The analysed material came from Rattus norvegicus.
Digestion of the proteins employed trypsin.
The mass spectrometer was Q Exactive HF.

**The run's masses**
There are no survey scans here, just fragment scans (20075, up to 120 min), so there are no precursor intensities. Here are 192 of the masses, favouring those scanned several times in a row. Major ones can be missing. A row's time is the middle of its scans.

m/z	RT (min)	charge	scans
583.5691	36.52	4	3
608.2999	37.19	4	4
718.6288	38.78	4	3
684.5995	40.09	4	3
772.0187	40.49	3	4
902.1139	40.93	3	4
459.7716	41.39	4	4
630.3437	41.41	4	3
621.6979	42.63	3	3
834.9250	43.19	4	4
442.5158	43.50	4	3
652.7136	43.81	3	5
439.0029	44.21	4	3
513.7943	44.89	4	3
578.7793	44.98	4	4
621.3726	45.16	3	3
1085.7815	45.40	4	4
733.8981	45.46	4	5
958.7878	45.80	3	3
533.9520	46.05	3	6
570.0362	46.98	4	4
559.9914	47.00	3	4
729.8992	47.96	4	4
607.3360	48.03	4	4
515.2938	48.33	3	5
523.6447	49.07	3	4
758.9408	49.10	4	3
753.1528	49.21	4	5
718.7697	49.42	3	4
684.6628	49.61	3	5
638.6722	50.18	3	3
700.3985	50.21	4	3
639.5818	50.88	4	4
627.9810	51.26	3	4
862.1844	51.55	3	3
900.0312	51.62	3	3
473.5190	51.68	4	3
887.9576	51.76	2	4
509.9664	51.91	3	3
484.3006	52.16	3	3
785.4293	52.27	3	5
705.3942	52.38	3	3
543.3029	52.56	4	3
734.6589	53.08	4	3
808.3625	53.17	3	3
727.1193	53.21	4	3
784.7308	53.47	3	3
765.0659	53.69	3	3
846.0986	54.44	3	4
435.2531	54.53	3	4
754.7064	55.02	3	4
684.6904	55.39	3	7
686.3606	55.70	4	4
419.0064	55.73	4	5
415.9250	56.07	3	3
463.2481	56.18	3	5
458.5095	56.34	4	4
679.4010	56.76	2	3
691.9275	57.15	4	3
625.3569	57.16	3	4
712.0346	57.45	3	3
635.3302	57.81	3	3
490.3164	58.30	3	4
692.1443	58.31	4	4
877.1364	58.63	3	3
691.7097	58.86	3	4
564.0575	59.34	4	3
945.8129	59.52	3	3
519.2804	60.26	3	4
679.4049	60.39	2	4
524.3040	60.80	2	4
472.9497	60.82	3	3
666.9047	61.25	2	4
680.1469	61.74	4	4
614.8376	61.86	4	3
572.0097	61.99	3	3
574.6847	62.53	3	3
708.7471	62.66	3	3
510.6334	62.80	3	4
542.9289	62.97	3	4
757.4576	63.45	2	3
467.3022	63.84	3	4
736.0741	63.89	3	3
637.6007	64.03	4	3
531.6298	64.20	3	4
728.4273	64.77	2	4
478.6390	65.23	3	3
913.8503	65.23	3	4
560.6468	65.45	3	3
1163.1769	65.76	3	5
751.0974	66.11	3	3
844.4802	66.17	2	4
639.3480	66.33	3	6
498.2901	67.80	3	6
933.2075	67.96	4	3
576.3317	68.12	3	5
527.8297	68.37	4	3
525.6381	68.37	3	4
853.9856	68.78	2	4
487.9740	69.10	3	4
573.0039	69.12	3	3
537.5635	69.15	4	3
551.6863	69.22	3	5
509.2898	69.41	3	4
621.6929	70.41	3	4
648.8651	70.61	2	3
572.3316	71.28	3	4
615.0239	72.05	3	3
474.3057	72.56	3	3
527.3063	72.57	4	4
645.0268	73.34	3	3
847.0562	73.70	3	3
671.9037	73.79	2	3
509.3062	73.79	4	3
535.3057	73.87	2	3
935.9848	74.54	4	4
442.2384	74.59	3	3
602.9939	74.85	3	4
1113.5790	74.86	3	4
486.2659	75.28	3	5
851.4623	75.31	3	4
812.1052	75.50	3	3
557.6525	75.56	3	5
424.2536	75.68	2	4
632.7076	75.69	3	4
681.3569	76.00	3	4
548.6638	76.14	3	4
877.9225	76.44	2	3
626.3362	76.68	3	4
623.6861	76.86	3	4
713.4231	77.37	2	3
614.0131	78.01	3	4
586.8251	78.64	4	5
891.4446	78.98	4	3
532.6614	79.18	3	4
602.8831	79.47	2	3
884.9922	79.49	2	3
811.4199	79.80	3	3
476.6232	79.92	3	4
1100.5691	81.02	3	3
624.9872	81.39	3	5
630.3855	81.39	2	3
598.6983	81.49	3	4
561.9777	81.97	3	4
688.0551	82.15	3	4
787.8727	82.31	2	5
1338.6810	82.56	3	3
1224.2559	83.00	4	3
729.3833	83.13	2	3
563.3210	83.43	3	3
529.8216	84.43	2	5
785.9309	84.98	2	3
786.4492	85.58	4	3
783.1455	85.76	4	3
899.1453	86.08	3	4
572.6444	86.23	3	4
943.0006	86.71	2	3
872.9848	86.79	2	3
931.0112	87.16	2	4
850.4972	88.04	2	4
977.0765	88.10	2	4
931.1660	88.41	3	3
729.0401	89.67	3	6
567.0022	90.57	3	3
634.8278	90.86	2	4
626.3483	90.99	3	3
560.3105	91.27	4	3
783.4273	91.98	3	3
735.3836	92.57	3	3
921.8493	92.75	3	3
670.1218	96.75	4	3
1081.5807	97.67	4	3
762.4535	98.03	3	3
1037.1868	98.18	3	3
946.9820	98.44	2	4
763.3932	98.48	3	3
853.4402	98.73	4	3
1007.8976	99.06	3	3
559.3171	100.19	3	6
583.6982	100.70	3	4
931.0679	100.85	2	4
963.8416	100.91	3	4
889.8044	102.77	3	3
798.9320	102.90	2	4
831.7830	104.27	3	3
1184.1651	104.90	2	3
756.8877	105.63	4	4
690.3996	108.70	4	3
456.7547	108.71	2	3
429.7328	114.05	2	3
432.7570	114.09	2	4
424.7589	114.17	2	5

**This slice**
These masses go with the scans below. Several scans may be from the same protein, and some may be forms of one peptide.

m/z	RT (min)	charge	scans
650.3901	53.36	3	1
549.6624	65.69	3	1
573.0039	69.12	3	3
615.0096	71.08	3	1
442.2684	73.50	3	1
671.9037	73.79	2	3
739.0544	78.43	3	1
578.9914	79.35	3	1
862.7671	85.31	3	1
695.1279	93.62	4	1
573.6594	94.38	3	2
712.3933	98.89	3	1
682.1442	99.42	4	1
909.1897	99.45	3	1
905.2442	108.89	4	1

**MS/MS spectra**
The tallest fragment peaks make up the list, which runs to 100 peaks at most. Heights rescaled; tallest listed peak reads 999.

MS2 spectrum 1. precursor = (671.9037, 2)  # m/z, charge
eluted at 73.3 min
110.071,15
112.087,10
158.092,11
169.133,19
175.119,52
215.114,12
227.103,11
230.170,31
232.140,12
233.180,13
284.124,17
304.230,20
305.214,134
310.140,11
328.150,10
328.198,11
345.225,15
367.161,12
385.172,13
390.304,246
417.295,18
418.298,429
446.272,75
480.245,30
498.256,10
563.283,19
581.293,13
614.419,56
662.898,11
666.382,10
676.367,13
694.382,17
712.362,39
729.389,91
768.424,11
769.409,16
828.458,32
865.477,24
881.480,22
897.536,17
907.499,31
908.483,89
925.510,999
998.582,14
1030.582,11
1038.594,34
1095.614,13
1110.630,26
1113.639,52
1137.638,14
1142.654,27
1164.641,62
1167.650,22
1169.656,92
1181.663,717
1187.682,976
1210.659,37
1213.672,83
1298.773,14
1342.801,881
Fragment annotation: 175.119 is y1+ +R, 232.140 is y2+ +G, 345.225 is y3+ +L, 446.272 is y4+ +T, 729.389 is y7+ +GPE, 828.458 is y8+ +V, 925.510 is y9+ +P, 418.298 is b1+ +(tmtpro)-I, 614.419 is b3+ +PV, 897.536 is b6+ +GPE, 998.582 is b7+ +T, 158.092 is y1-NH3+, 215.114 is y2-NH3+, 328.198 is y3-NH3+, 712.362 is y7-NH3+, 907.499 is y9-H2O+, 908.483 is y9-NH3+, 390.304 is a1+, 662.898 is precursor-H2O++, 1342.801 is precursor+, 284.124 is GPE internal, 310.140 is PET-H2O internal, 328.150 is PET internal, 385.172 is GPET internal, 480.245 is PVGPE internal, 498.256 is PETLG internal, 581.293 is PVGPET internal, 112.087 is immonium R-NH3, 305.214 is cleaved tag
Interpretation: (tmtpro)-IPVGPETLGR (prob. 99%)

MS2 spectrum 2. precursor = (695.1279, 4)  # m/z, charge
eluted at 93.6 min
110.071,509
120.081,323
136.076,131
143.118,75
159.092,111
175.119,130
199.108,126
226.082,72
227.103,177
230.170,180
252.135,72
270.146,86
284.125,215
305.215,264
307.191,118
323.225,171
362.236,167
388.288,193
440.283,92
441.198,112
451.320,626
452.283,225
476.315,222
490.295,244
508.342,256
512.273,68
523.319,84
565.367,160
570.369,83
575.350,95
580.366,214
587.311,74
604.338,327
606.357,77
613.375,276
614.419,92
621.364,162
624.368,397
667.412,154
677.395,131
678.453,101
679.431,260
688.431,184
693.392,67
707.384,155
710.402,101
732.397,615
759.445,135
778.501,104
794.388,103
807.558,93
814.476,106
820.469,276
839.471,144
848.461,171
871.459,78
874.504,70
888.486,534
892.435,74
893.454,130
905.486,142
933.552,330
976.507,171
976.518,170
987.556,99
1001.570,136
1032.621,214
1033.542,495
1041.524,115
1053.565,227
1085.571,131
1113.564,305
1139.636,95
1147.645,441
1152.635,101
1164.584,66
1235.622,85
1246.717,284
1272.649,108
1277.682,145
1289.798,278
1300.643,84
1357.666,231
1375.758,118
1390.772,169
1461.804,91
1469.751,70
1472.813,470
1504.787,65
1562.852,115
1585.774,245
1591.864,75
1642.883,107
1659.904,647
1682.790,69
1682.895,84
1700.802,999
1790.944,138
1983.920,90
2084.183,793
Fragment annotation: 451.320 is y1+ +K(tmtpro), 508.342 is y2+ +G, 759.445 is y4+ +NH, 1001.570 is y6+ +LE, 1277.682 is y8+ +EF, 1390.772 is y9+ +L, 1461.804 is y10+ +A, 1562.852 is y11+ +T, 1659.904 is y12+ +P, 1790.944 is y13+ +M, 362.236 is b1+ +(tmtpro)-G, 490.295 is b2+ +Q, 604.338 is b3+ +N, 732.397 is b4+ +Q, 888.486 is b6+ +VG, 987.556 is b7+ +V, 1642.883 is y12-NH3+, 587.311 is b3-NH3+, 871.459 is b6-NH3+, 252.135 is PTA-H2O internal, 270.146 is PTA internal, 512.273 is PTALE internal, 110.071 is immonium H, 120.081 is immonium F, 305.215 is cleaved tag
Interpretation: (tmtpro)-GQNQVGVMPTALEFLENHGK(tmtpro) (prob. 99%)

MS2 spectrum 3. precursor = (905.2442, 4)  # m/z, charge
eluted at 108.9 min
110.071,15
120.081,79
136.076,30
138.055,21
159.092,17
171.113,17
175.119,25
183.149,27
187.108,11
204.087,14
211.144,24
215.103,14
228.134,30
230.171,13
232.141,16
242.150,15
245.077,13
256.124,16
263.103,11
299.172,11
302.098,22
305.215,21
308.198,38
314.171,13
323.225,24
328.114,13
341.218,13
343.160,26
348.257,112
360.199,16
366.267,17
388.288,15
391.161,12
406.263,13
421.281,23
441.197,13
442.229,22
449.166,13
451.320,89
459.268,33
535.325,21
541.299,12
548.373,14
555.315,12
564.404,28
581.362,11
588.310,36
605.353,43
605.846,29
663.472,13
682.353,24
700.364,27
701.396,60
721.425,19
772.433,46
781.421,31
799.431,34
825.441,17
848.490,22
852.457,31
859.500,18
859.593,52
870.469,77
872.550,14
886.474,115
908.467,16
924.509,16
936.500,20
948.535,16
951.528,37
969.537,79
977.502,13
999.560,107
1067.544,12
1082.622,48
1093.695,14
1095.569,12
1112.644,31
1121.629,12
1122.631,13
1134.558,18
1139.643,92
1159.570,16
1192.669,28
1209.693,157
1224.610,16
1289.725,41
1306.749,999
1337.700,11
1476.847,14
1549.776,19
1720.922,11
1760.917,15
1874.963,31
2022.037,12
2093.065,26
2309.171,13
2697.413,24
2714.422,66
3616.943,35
Fragment annotation: 175.119 is y1+ +R, 232.141 is y2+ +G, 360.199 is y3+ +Q, 459.268 is y4+ +V, 588.310 is y5+ +E, 701.396 is y6+ +L, 772.433 is y7+ +A, 886.474 is y8+ +N, 999.560 is y9+ +L, 1112.644 is y10+ +I, 1209.693 is y11+ +P, 605.353 is y11++, 1306.749 is y12+ +P, 1476.847 is y14+ +GL, 1720.922 is y16+ +DE, 700.364 is b8+, 799.431 is b9+ +V, 870.469 is b10+ +A, 969.537 is b11+ +V, 1082.622 is b12+ +I, 1139.643 is b13+ +G, 1289.725 is y12-NH3+, 682.353 is b8-H2O+, 781.421 is b9-H2O+, 852.457 is b10-H2O+, 951.528 is b11-H2O+, 1121.629 is b13-H2O+, 1192.669 is b14-H2O+, 171.113 is VA internal, 183.149 is LP-CO internal, 187.108 is VD-CO internal, 211.144 is LP internal, 215.103 is VD internal, 228.134 is VQ internal, 242.150 is QI internal, 245.077 is DE internal, 263.103 is FD internal, 299.172 is GQI internal, 302.098 is DEG internal, 308.198 is LPP internal, 314.171 is VVD internal, 341.218 is QIV internal, 343.160 is DVQ internal, 391.161 is QFD internal, 421.281 is LPPI internal, 442.229 is VDVQ internal, 449.166 is FDEG internal, 535.325 is PPILN internal, 120.081 is immonium F, 1122.631 is b13-H2O+ M+1
Interpretation: AGTATGQIVAVIGAVVDVQFDEGLPPILNALEVQGR (prob. 99%)

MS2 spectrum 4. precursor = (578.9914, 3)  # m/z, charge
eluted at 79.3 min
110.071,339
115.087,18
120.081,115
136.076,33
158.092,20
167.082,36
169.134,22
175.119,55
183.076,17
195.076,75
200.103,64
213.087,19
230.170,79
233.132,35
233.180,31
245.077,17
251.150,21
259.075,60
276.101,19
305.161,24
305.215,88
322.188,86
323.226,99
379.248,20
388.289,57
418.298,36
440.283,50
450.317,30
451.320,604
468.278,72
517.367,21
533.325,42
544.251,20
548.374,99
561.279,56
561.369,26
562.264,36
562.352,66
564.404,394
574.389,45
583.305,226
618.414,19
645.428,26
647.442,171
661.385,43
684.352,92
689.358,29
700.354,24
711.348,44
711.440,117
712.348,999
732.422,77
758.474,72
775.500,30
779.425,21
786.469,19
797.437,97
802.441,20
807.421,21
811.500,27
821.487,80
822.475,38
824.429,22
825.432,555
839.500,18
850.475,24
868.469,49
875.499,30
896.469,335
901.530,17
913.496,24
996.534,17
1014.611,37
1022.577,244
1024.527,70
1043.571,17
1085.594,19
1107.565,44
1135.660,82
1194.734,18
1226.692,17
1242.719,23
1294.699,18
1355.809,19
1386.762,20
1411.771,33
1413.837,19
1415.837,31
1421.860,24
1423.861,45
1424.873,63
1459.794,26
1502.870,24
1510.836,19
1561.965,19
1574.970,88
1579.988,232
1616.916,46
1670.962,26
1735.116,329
Fragment annotation: 451.320 is y1+ +K(tmtpro), 564.404 is y2+ +L, 711.440 is y3+ +M(ox), 839.500 is y4+ +Q, 468.278 is b1+ +(tmtpro)-Y, 583.305 is b2+ +D, 712.348 is b3+ +E, 825.432 is b4+ +L, 896.469 is b5+ +A, 1024.527 is b6+ +Q, 647.442 is y3-CH4SO+, 775.500 is y4-CH4SO+, 821.487 is y4-H2O+, 822.475 is y4-NH3+, 807.421 is b4-H2O+, 1107.565 is b7-CH4SO+, 440.283 is a1+, 684.352 is a3+, 797.437 is a4+, 868.469 is a5+, 996.534 is a6+, 200.103 is AQ internal, 245.077 is DE internal, 276.101 is QM(ox) internal, 136.076 is immonium Y, 305.215 is cleaved tag
Interpretation: (tmtpro)-YDELAQM(ox)LK(tmtpro) (prob. 99%)

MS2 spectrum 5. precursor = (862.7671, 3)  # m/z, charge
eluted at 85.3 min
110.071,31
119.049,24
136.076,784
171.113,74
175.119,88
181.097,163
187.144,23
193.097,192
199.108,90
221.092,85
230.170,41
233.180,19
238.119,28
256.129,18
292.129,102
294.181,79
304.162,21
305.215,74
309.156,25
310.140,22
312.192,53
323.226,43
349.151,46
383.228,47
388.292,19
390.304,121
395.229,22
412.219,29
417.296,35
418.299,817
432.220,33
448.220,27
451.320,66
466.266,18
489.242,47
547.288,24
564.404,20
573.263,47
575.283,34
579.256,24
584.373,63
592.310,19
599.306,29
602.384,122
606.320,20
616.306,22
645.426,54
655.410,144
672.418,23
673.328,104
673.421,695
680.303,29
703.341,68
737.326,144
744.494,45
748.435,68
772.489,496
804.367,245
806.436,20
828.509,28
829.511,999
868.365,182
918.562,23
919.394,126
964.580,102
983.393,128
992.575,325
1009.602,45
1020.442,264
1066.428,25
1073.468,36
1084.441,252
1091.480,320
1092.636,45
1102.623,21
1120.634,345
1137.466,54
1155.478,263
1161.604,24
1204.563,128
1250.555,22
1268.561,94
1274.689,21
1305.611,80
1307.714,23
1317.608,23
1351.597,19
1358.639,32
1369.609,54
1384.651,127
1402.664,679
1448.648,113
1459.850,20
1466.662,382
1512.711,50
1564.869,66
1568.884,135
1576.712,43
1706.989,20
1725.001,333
Fragment annotation: 175.119 is y1+ +R, 304.162 is y2+ +E, 432.220 is y3+ +Q, 579.256 is y4+ +M(ox), 680.303 is y5+ +T, 737.326 is y6+ +G, 868.365 is y7+ +M, 983.393 is y8+ +D, 1084.441 is y9+ +T, 1155.478 is y10+ +A, 1268.561 is y11+ +L, 1369.609 is y12+ +T, 1466.662 is y13+ +P, 418.299 is b1+ +(tmtpro)-I, 602.384 is b3+ +PS, 673.421 is b4+ +A, 772.489 is b5+ +V, 829.511 is b6+ +G, 992.575 is b7+ +Y, 1120.634 is b8+ +Q, 616.306 is y5-CH4SO+, 673.328 is y6-CH4SO+, 804.367 is y7-CH4SO+, 919.394 is y8-CH4SO+, 1020.442 is y9-CH4SO+, 1066.428 is y9-H2O+, 1091.480 is y10-CH4SO+, 1137.466 is y10-H2O+, 1204.563 is y11-CH4SO+, 1250.555 is y11-H2O+, 1305.611 is y12-CH4SO+, 1351.597 is y12-H2O+, 1402.664 is y13-CH4SO+, 1448.648 is y13-H2O+, 1576.712 is y14-H2O+, 584.373 is b3-H2O+, 655.410 is b4-H2O+, 1102.623 is b8-H2O+, 390.304 is a1+, 645.426 is a4+, 744.494 is a5+, 964.580 is a7+, 1092.636 is a8+, 171.113 is AV internal, 181.097 is PT-H2O internal, 193.097 is GY-CO internal, 199.108 is PT internal, 221.092 is GY internal, 238.119 is PSA-H2O internal, 256.129 is PSA internal, 292.129 is YQ internal, 294.181 is PTL-H2O internal, 312.192 is PTL internal, 349.151 is GYQ internal, 383.228 is PTLA internal, 412.219 is PSAVG internal, 448.220 is VGYQ internal, 575.283 is PSAVGY internal, 599.306 is PTLATD internal, 136.076 is immonium Y, 305.215 is cleaved tag
Interpretation: (tmtpro)-IPSAVGYQPTLATDMGTM(ox)QER (prob. 99%)

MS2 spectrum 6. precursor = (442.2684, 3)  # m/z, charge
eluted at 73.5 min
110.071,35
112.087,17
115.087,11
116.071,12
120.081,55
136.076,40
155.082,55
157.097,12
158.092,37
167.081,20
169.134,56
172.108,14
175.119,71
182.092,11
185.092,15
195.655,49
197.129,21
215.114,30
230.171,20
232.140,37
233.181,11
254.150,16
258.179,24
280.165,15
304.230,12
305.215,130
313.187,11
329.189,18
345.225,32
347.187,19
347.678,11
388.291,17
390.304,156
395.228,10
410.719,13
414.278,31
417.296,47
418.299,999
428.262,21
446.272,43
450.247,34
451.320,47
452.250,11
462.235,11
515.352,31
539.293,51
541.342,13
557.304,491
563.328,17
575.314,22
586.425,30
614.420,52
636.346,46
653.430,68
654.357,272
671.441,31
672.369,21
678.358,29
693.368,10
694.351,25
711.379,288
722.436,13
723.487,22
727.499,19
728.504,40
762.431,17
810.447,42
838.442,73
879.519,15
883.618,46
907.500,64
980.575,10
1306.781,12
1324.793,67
Relative to scan 1, the neutral mass is about 18.01 Da lighter. Shared peaks include that scan's b1+, b3+, y1+, y2+, y3+ and y4+. Moved by the same mass: scan 1's b6+ to 879.519, b7+ to 980.575, y7+ to 711.379, y8+ to 810.447, y9+ to 907.500.
Fragment annotation: 175.119 is y1+ +R, 232.140 is y2+ +G, 345.225 is y3+ +L, 446.272 is y4+ +T, 557.304 is y5+ +E(-h2o), 654.357 is y6+ +P, 711.379 is y7+ +G, 810.447 is y8+ +V, 907.500 is y9+ +P, 418.299 is b1+ +(tmtpro)-I, 515.352 is b2+ +P, 614.420 is b3+ +V, 671.441 is b4+ +G, 879.519 is b6+ +PE(-h2o), 980.575 is b7+ +T, 158.092 is y1-NH3+, 215.114 is y2-NH3+, 428.262 is y4-H2O+, 539.293 is y5-H2O+, 636.346 is y6-H2O+, 693.368 is y7-H2O+, 694.351 is y7-NH3+, 347.187 is y7-H2O++, 347.678 is y7-NH3++, 653.430 is b4-H2O+, 390.304 is a1+, 586.425 is a3+, 1324.793 is precursor+, 155.082 is GP internal, 157.097 is VG internal, 169.134 is PV-CO internal, 197.129 is PV internal, 254.150 is PVG internal, 462.235 is PVGPE(-h2o) internal, 112.087 is immonium R-NH3, 305.215 is cleaved tag
Interpretation: (tmtpro)-IPVGPE(-h2o)TLGR (prob. 85%); else none of these (prob. 15%)

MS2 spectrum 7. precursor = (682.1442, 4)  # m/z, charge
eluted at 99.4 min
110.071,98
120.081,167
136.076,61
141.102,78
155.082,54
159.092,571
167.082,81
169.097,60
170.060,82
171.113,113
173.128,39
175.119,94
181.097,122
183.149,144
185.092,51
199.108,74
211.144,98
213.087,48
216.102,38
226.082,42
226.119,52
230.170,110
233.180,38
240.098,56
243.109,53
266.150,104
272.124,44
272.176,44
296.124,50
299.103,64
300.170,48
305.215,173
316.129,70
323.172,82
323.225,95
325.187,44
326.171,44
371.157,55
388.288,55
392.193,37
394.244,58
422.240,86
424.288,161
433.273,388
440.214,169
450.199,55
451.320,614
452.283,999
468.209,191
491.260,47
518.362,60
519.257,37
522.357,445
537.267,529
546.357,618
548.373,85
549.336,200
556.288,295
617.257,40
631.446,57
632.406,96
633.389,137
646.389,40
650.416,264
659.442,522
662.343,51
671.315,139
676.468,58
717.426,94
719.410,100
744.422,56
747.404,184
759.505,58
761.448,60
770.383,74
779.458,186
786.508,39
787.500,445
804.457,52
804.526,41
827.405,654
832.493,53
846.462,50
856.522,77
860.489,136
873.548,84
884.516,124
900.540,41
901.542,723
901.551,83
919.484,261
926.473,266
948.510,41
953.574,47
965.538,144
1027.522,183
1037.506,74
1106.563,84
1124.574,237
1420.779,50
Fragment annotation: 451.320 is y1+ +K(tmtpro), 522.357 is y2+ +A, 650.416 is y3+ +Q, 779.458 is y4+ +E, 965.538 is y5+ +W, 433.273 is b1+ +(tmtpro)-Q, 546.357 is b2+ +L, 659.442 is b3+ +L, 787.500 is b4+ +Q, 901.542 is b5+ +N, 632.406 is y3-H2O+, 633.389 is y3-NH3+, 761.448 is y4-H2O+, 948.510 is y5-NH3+, 884.516 is b5-NH3+, 1420.779 is b11-NH3+, 518.362 is a2+, 631.446 is a3+, 759.505 is a4+, 873.548 is a5+, 226.119 is PAG internal, 266.150 is PPA internal, 272.124 is GVD internal, 323.172 is PPAG internal, 325.187 is PAGV internal, 326.171 is DPI internal, 422.240 is PPAGV internal, 440.214 is PAGVD internal, 537.267 is PPAGVD internal, 159.092 is immonium W, 305.215 is cleaved tag
Interpretation: (tmtpro)-QLLQNPPAGVDPIIWEQAK(tmtpro) (prob. 99%)

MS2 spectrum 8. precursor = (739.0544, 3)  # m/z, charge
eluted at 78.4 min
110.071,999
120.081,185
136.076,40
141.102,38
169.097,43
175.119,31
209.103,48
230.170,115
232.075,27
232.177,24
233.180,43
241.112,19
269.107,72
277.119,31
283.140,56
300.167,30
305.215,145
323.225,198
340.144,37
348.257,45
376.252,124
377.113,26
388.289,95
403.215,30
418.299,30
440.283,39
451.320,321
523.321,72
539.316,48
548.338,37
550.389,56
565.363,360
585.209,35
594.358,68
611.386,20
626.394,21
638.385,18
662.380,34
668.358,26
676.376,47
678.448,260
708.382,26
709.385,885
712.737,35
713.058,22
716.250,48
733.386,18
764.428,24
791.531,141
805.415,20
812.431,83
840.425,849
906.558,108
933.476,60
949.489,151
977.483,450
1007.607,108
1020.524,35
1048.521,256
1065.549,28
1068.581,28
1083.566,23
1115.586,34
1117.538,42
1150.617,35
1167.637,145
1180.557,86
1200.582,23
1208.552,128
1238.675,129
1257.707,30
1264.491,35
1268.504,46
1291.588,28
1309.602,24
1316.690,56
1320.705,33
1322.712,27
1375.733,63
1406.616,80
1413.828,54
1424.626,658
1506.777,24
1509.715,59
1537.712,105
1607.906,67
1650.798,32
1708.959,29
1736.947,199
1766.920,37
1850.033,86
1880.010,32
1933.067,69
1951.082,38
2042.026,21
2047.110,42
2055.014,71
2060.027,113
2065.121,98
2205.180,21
Fragment annotation: 451.320 is y1+ +K(tmtpro), 565.363 is y2+ +N, 678.448 is y3+ +L, 791.531 is y4+ +L, 906.558 is y5+ +D, 1007.607 is y6+ +T, 1167.637 is y7+ +C(cam), 1238.675 is y8+ +A, 1375.733 is y9+ +H, 1506.777 is y10+ +M, 376.252 is b1+ +(tmtpro)-A, 523.321 is b2+ +F, 594.358 is b3+ +A, 709.385 is b4+ +D, 840.425 is b5+ +M, 977.483 is b6+ +H, 1048.521 is b7+ +A, 1208.552 is b8+ +C(cam), 1309.602 is b9+ +T, 1424.626 is b10+ +D, 1537.712 is b11+ +L, 1650.798 is b12+ +L, 548.338 is y2-NH3+, 1150.617 is y7-NH3+, 1291.588 is b9-H2O+, 1406.616 is b10-H2O+, 348.257 is a1+, 812.431 is a5+, 949.489 is a6+, 1020.524 is a7+, 1180.557 is a8+, 1509.715 is a11+, 733.386 is precursor-NH3+++, 209.103 is HA internal, 232.075 is AC(cam) internal, 241.112 is MH-CO internal, 269.107 is MH internal, 340.144 is MHA internal, 377.113 is C(cam)TD internal, 110.071 is immonium H, 120.081 is immonium F, 305.215 is cleaved tag
Interpretation: (tmtpro)-AFADMHAC(cam)TDLLNK(tmtpro) (prob. 99%)

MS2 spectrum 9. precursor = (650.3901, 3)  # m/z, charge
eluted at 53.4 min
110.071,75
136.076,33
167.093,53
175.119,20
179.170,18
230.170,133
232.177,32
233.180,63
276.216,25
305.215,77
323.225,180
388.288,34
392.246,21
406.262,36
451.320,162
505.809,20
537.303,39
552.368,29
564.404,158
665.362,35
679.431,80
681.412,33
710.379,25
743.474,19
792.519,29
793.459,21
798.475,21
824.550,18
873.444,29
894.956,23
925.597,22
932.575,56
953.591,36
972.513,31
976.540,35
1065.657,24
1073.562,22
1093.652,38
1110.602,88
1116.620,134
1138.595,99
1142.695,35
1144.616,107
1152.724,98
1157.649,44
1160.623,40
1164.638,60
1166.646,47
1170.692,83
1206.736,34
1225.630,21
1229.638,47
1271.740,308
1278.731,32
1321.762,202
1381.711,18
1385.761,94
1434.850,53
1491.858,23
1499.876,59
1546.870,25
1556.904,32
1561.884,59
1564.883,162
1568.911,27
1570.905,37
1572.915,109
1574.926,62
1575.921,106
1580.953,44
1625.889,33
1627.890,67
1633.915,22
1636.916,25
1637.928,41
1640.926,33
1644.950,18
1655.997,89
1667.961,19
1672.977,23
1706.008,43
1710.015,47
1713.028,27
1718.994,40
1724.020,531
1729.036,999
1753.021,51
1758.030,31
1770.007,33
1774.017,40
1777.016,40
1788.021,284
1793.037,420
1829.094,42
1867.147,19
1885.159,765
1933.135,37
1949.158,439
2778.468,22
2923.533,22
Fragment annotation: 451.320 is y1+ +K(tmtpro), 564.404 is y2+ +I, 679.431 is y3+ +D, 792.519 is y4+ +I, 392.246 is b1+ +(tmtpro)-S, 824.550 is b2+ +K(tmtpro), 953.591 is b3+ +E, 505.809 is b4++ +G, 1157.649 is b5+ +M(ox), 1385.761 is b7+ +ID, 932.575 is y6-CH4SO+, 1093.652 is b5-CH4SO+, 1206.736 is b6-CH4SO+, 1321.762 is b7-CH4SO+, 1434.850 is b8-CH4SO+, 925.597 is a3+, 1949.158 is precursor+, 305.215 is cleaved tag
Interpretation: (tmtpro)-SK(tmtpro)EGM(ox)IDIK(tmtpro) (prob. 90%)

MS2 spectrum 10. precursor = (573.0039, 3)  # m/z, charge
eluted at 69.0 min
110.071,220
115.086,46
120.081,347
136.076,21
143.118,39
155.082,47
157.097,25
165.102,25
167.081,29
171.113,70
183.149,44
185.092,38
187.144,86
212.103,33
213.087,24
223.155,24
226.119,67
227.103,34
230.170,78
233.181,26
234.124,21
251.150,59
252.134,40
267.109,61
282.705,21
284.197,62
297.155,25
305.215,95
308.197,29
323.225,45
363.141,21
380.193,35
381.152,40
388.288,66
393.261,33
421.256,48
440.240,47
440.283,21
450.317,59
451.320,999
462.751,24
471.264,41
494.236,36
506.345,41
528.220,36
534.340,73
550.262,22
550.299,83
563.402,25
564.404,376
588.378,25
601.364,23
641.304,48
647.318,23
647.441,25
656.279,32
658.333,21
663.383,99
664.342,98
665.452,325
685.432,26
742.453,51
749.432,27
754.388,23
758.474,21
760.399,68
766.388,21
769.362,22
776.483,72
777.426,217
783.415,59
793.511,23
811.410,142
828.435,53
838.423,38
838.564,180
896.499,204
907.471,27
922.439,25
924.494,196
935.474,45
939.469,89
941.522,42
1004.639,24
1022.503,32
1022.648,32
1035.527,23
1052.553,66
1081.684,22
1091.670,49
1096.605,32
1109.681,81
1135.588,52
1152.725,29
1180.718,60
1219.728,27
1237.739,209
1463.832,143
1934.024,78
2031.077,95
Fragment annotation: 451.320 is y1+ +K(tmtpro), 564.404 is y2+ +L, 282.705 is y2++, 665.452 is y3+ +T, 793.511 is y4+ +Q, 171.113 is b2+ +IG, 284.197 is b3+ +I, 534.340 is b5+ +LH, 663.383 is b6+ +E, 777.426 is b7+ +N, 924.494 is b8+ +F, 462.751 is b8++, 1052.553 is b9+ +Q, 647.441 is y3-H2O+, 776.483 is y4-NH3+, 760.399 is b7-NH3+, 907.471 is b8-NH3+, 1035.527 is b9-NH3+, 1135.588 is b10-H2O+, 143.118 is a2+, 506.345 is a5+, 749.432 is a7+, 896.499 is a8+, 223.155 is LH-CO internal, 251.150 is LH internal, 267.109 is HE internal, 363.141 is HEN-H2O internal, 380.193 is LHE internal, 381.152 is HEN internal, 421.256 is GILH internal, 494.236 is LHEN internal, 528.220 is HENF internal, 110.071 is immonium H, 120.081 is immonium F, 305.215 is cleaved tag
Interpretation: IGILHENFQTLK(tmtpro) (prob. 98%)

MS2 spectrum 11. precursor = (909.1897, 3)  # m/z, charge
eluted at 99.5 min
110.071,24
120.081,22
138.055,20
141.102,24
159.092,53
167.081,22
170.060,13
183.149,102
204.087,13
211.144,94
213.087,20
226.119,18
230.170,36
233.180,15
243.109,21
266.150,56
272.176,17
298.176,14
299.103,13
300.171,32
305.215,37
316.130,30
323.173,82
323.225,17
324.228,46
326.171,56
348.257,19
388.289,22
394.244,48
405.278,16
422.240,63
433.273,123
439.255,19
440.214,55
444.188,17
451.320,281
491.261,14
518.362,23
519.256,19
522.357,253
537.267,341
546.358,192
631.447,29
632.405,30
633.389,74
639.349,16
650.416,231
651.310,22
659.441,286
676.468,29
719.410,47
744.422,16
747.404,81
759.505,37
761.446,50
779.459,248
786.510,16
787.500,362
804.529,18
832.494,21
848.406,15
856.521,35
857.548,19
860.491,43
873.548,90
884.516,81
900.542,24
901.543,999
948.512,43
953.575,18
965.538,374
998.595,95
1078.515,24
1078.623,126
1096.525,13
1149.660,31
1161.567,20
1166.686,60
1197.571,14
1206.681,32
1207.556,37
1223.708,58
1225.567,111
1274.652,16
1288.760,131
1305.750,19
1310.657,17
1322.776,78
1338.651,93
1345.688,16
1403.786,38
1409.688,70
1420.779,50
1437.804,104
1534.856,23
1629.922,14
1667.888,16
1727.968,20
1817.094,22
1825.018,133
The same neutral mass as scan 7, at another charge and at about the same time. Recurring here: that scan's b3+, b4+, b5+, y1+, y2+, y3+, y4+ and y5+.
Fragment annotation: 451.320 is y1+ +K(tmtpro), 522.357 is y2+ +A, 650.416 is y3+ +Q, 779.459 is y4+ +E, 965.538 is y5+ +W, 1078.623 is y6+ +I, 1288.760 is y8+ +PI, 1403.786 is y9+ +D, 1727.968 is y13+, 1825.018 is y14+ +P, 433.273 is b1+ +(tmtpro)-Q, 546.358 is b2+ +L, 659.441 is b3+ +L, 787.500 is b4+ +Q, 901.543 is b5+ +N, 998.595 is b6+ +P, 1166.686 is b8+ +PA, 1223.708 is b9+ +G, 1322.776 is b10+ +V, 1437.804 is b11+ +D, 1534.856 is b12+ +P, 632.405 is y3-H2O+, 633.389 is y3-NH3+, 761.446 is y4-H2O+, 948.512 is y5-NH3+, 884.516 is b5-NH3+, 1149.660 is b8-NH3+, 1206.681 is b9-NH3+, 1305.750 is b10-NH3+, 1420.779 is b11-NH3+, 1629.922 is b13-H2O+, 405.278 is a1+, 518.362 is a2+, 631.447 is a3+, 759.505 is a4+, 873.548 is a5+, 183.149 is PI-CO internal, 211.144 is PI internal, 213.087 is DP internal, 226.119 is PAG internal, 243.109 is QN internal, 266.150 is PPA internal, 272.176 is IW-CO internal, 300.171 is IW internal, 316.130 is WE internal, 323.173 is PPAG internal, 324.228 is PII internal, 326.171 is DPI internal, 422.240 is PPAGV internal, 439.255 is DPII internal, 440.214 is PAGVD internal, 444.188 is WEQ internal, 537.267 is PPAGVD internal, 639.349 is PIIWE internal, 159.092 is immonium W, 305.215 is cleaved tag
Interpretation: (tmtpro)-QLLQNPPAGVDPIIWEQAK(tmtpro) (prob. 99%)

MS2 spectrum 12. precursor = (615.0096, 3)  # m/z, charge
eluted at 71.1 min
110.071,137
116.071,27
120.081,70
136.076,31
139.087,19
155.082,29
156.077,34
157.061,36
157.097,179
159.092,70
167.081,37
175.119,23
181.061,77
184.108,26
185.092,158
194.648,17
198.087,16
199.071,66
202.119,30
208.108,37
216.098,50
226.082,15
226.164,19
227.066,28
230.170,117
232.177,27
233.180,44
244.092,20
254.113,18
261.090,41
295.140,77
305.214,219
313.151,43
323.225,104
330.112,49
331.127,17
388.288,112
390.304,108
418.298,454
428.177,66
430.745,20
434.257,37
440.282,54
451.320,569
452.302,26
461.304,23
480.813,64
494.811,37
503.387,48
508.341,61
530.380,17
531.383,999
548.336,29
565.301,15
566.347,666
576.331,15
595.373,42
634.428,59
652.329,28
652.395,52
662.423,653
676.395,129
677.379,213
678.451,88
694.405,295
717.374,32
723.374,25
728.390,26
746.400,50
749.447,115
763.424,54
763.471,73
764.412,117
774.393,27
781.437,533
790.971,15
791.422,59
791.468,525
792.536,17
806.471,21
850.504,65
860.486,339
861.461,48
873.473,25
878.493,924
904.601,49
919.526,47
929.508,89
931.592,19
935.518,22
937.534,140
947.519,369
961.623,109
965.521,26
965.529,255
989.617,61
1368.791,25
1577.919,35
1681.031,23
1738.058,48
Fragment annotation: 451.320 is y1+ +K(tmtpro), 226.164 is y1++, 566.347 is y2+ +D, 694.405 is y3+ +Q, 781.437 is y4+ +S, 965.521 is y6+ +SP, 418.298 is b1+ +(tmtpro)-L, 531.383 is b2+ +L, 662.423 is b3+ +M, 791.468 is b4+ +E, 878.493 is b5+ +S, 965.529 is b6+ +S, 548.336 is y2-H2O+, 676.395 is y3-H2O+, 677.379 is y3-NH3+, 763.424 is y4-H2O+, 764.412 is y4-NH3+, 861.461 is y5-NH3+, 430.745 is y5-H2O++, 860.486 is b5-H2O+, 947.519 is b6-H2O+, 390.304 is a1+, 503.387 is a2+, 634.428 is a3+, 763.471 is a4+, 850.504 is a5+, 937.534 is a6+, 157.097 is SP-CO internal, 167.081 is SP-H2O internal, 185.092 is SP internal, 198.087 is SQ-H2O internal, 216.098 is SQ internal, 244.092 is QD internal, 261.090 is ME internal, 295.140 is PSQ-H2O internal, 313.151 is PSQ internal, 331.127 is SQD internal, 428.177 is PSQD internal, 305.214 is cleaved tag
Interpretation: (tmtpro)-LLMESSPSQDK(tmtpro) (prob. 99%)

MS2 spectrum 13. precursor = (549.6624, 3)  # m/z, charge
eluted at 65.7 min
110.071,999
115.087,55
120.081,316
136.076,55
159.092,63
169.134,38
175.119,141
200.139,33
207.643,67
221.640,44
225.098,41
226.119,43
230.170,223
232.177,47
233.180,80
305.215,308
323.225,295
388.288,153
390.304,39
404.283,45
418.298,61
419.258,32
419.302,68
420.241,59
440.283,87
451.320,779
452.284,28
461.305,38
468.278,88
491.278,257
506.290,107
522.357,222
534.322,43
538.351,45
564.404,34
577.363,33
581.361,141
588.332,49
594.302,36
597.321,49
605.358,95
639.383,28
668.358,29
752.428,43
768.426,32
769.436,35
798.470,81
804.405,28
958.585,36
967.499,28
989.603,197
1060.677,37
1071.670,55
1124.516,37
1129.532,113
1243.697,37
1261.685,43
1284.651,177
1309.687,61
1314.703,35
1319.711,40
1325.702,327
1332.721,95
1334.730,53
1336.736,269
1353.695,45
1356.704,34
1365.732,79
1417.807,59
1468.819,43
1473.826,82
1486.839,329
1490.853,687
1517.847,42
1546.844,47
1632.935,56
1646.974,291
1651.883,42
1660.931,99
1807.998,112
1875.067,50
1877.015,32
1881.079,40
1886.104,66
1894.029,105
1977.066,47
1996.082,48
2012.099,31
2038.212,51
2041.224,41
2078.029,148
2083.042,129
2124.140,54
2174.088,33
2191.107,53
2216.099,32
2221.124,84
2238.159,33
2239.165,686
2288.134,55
Fragment annotation: no ion series assigned
Interpretation: no reliable match

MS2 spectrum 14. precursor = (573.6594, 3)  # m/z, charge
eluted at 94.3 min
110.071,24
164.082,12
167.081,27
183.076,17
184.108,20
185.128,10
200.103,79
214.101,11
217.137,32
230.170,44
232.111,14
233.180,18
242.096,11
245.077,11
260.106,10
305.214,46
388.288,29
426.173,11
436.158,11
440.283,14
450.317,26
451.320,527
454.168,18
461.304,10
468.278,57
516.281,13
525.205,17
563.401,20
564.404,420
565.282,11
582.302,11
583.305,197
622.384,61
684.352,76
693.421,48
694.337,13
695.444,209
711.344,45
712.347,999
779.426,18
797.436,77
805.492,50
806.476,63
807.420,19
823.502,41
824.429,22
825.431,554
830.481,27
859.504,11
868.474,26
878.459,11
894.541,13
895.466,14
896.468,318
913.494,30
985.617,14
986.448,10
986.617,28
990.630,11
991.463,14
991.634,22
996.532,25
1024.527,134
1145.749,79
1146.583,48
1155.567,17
Compared with scan 4, the neutral mass is about 16.00 Da lighter. Recurring here: scan 4's b1+, b2+, b3+, b4+, b5+, b6+, y1+ and y2+. Shifted by that mass: that scan's y3+ to 695.444, y4+ to 823.502.
Fragment annotation: 451.320 is y1+ +K(tmtpro), 564.404 is y2+ +L, 695.444 is y3+ +M, 823.502 is y4+ +Q, 894.541 is y5+ +A, 468.278 is b1+ +(tmtpro)-Y, 583.305 is b2+ +D, 712.347 is b3+ +E, 825.431 is b4+ +L, 896.468 is b5+ +A, 1024.527 is b6+ +Q, 1155.567 is b7+ +M, 805.492 is y4-H2O+, 806.476 is y4-NH3+, 694.337 is b3-H2O+, 807.420 is b4-H2O+, 878.459 is b5-H2O+, 440.283 is a1+, 684.352 is a3+, 797.436 is a4+, 868.474 is a5+, 996.532 is a6+, 185.128 is LA internal, 200.103 is AQ internal, 232.111 is QM-CO internal, 245.077 is DE internal, 260.106 is QM internal, 305.214 is cleaved tag
Interpretation: (tmtpro)-YDELAQMLK(tmtpro) (prob. 99%)

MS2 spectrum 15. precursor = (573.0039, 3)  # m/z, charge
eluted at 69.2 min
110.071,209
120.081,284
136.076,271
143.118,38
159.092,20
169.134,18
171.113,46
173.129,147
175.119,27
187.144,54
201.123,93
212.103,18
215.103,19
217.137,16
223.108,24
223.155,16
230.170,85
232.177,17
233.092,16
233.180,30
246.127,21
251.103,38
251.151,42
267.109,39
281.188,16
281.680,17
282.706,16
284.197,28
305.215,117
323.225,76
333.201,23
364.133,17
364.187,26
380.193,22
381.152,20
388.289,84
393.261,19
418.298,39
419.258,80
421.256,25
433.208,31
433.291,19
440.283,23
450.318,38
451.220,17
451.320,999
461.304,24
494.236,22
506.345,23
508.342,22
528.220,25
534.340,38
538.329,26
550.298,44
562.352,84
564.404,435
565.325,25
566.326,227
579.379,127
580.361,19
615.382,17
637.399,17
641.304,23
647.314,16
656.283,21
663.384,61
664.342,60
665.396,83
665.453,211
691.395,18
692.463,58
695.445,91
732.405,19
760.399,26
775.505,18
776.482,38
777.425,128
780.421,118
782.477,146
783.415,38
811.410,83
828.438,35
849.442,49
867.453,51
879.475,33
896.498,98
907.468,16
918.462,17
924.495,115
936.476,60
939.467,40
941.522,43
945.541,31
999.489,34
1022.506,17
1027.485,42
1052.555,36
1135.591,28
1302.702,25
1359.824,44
The same precursor as scan 10 and at about the same time. Recurring here: that scan's b6+, b7+, b8+, b9+, y1+, y2+, y2++ and y3+.
Fragment annotation: 451.320 is y1+ +K(tmtpro), 564.404 is y2+ +L, 282.706 is y2++, 665.453 is y3+ +T, 171.113 is b2+ +IG, 284.197 is b3+ +I, 534.340 is b5+ +LH, 663.384 is b6+ +E, 777.425 is b7+ +N, 924.495 is b8+ +F, 1052.555 is b9+ +Q, 775.505 is y4-H2O+, 776.482 is y4-NH3+, 1302.702 is y8-H2O+, 760.399 is b7-NH3+, 907.468 is b8-NH3+, 1135.591 is b10-H2O+, 143.118 is a2+, 506.345 is a5+, 896.498 is a8+, 223.155 is LH-CO internal, 251.151 is LH internal, 267.109 is HE internal, 380.193 is LHE internal, 381.152 is HEN internal, 421.256 is GILH internal, 494.236 is LHEN internal, 528.220 is HENF internal, 110.071 is immonium H, 120.081 is immonium F, 305.215 is cleaved tag
Interpretation: IGILHENFQTLK(tmtpro) (prob. 99%)

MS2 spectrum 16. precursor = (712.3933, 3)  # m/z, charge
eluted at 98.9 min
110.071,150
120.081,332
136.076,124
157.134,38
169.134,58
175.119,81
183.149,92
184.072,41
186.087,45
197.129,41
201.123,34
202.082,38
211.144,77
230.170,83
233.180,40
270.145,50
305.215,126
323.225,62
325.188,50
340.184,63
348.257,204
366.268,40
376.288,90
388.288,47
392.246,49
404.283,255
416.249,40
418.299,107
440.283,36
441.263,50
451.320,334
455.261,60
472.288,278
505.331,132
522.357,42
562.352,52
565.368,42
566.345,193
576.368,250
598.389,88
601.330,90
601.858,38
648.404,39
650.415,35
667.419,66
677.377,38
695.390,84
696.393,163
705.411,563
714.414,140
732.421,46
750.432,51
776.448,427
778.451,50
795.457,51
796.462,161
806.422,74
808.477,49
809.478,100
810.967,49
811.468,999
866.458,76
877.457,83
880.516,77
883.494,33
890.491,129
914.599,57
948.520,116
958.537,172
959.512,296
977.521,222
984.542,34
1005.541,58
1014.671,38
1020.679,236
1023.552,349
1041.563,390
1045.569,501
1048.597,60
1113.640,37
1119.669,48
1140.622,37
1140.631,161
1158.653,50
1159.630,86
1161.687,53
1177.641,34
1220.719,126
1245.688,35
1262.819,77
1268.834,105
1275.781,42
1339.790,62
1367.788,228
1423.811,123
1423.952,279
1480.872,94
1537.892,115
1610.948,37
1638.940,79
Fragment annotation: 175.119 is y1+ +R, 472.288 is y4+ +PLS, 601.330 is y5+ +E, 714.414 is y6+ +L, 811.468 is y7+ +P, 958.537 is y8+ +F, 1045.569 is y9+ +S, 1158.653 is y10+ +L, 1245.688 is y11+ +S, 392.246 is b1+ +(tmtpro)-S, 505.331 is b2+ +L, 576.368 is b3+ +A, 705.411 is b4+ +E, 776.448 is b5+ +A, 890.491 is b6+ +N, 977.521 is b7+ +S, 1177.641 is b9+ +LS, 455.261 is y4-NH3+, 959.512 is b7-H2O+, 1159.630 is b9-H2O+, 183.149 is PL-CO internal, 184.072 is NS-H2O internal, 186.087 is AN internal, 201.123 is SL internal, 202.082 is NS internal, 211.144 is PL internal, 340.184 is PLE internal, 120.081 is immonium F, 305.215 is cleaved tag
Interpretation: (tmtpro)-SLAEANSLSFPLEPLSR (prob. 99%)

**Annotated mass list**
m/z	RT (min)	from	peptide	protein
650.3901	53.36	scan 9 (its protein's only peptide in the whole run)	(tmtpro)-SK(tmtpro)EGM(ox)IDIK(tmtpro)	Rab6b (rests on one peptide)
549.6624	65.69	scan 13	not assigned	-
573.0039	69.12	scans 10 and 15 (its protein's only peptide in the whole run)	IGILHENFQTLK(tmtpro)	Dync1li1 (rests on one peptide)
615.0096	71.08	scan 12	(tmtpro)-LLMESSPSQDK(tmtpro)	Mgll
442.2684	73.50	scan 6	(tmtpro)-IPVGPE(-h2o)TLGR	Atp5f1b
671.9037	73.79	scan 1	(tmtpro)-IPVGPETLGR	Atp5f1b
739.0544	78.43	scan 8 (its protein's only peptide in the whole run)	(tmtpro)-AFADMHAC(cam)TDLLNK(tmtpro)	Klhl2 (rests on one peptide)
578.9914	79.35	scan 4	(tmtpro)-YDELAQM(ox)LK(tmtpro)	Mgll
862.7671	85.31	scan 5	(tmtpro)-IPSAVGYQPTLATDMGTM(ox)QER	Atp5f1b
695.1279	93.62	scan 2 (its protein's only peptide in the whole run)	(tmtpro)-GQNQVGVMPTALEFLENHGK(tmtpro)	Neurl4 (rests on one peptide)
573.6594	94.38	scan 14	(tmtpro)-YDELAQMLK(tmtpro)	Mgll
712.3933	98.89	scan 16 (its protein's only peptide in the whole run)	(tmtpro)-SLAEANSLSFPLEPLSR	Similar to 5730405I09Rik protein (Predicted), isoform CRA_b (A6KPN3) (rests on one peptide)
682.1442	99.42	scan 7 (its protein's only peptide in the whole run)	(tmtpro)-QLLQNPPAGVDPIIWEQAK(tmtpro)	Nup54 (rests on one peptide)
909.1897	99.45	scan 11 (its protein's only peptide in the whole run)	(tmtpro)-QLLQNPPAGVDPIIWEQAK(tmtpro)	Nup54 (rests on one peptide)
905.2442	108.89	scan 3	AGTATGQIVAVIGAVVDVQFDEGLPPILNALEVQGR	Atp5f1b

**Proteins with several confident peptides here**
- Scans 1, 3, 5 and 6: 3 peptides of ATP synthase F(1) complex catalytic subunit beta, mitochondrial (Atp5f1b, P10719). These scans cover residues 56-91, 134-143 and 325-345 of its 529 residues.
- Scans 4, 12 and 14: 2 peptides of Monoglyceride lipase (Mgll, Q8R431). These scans cover residues 58-66 and 249-259 of its 303 residues.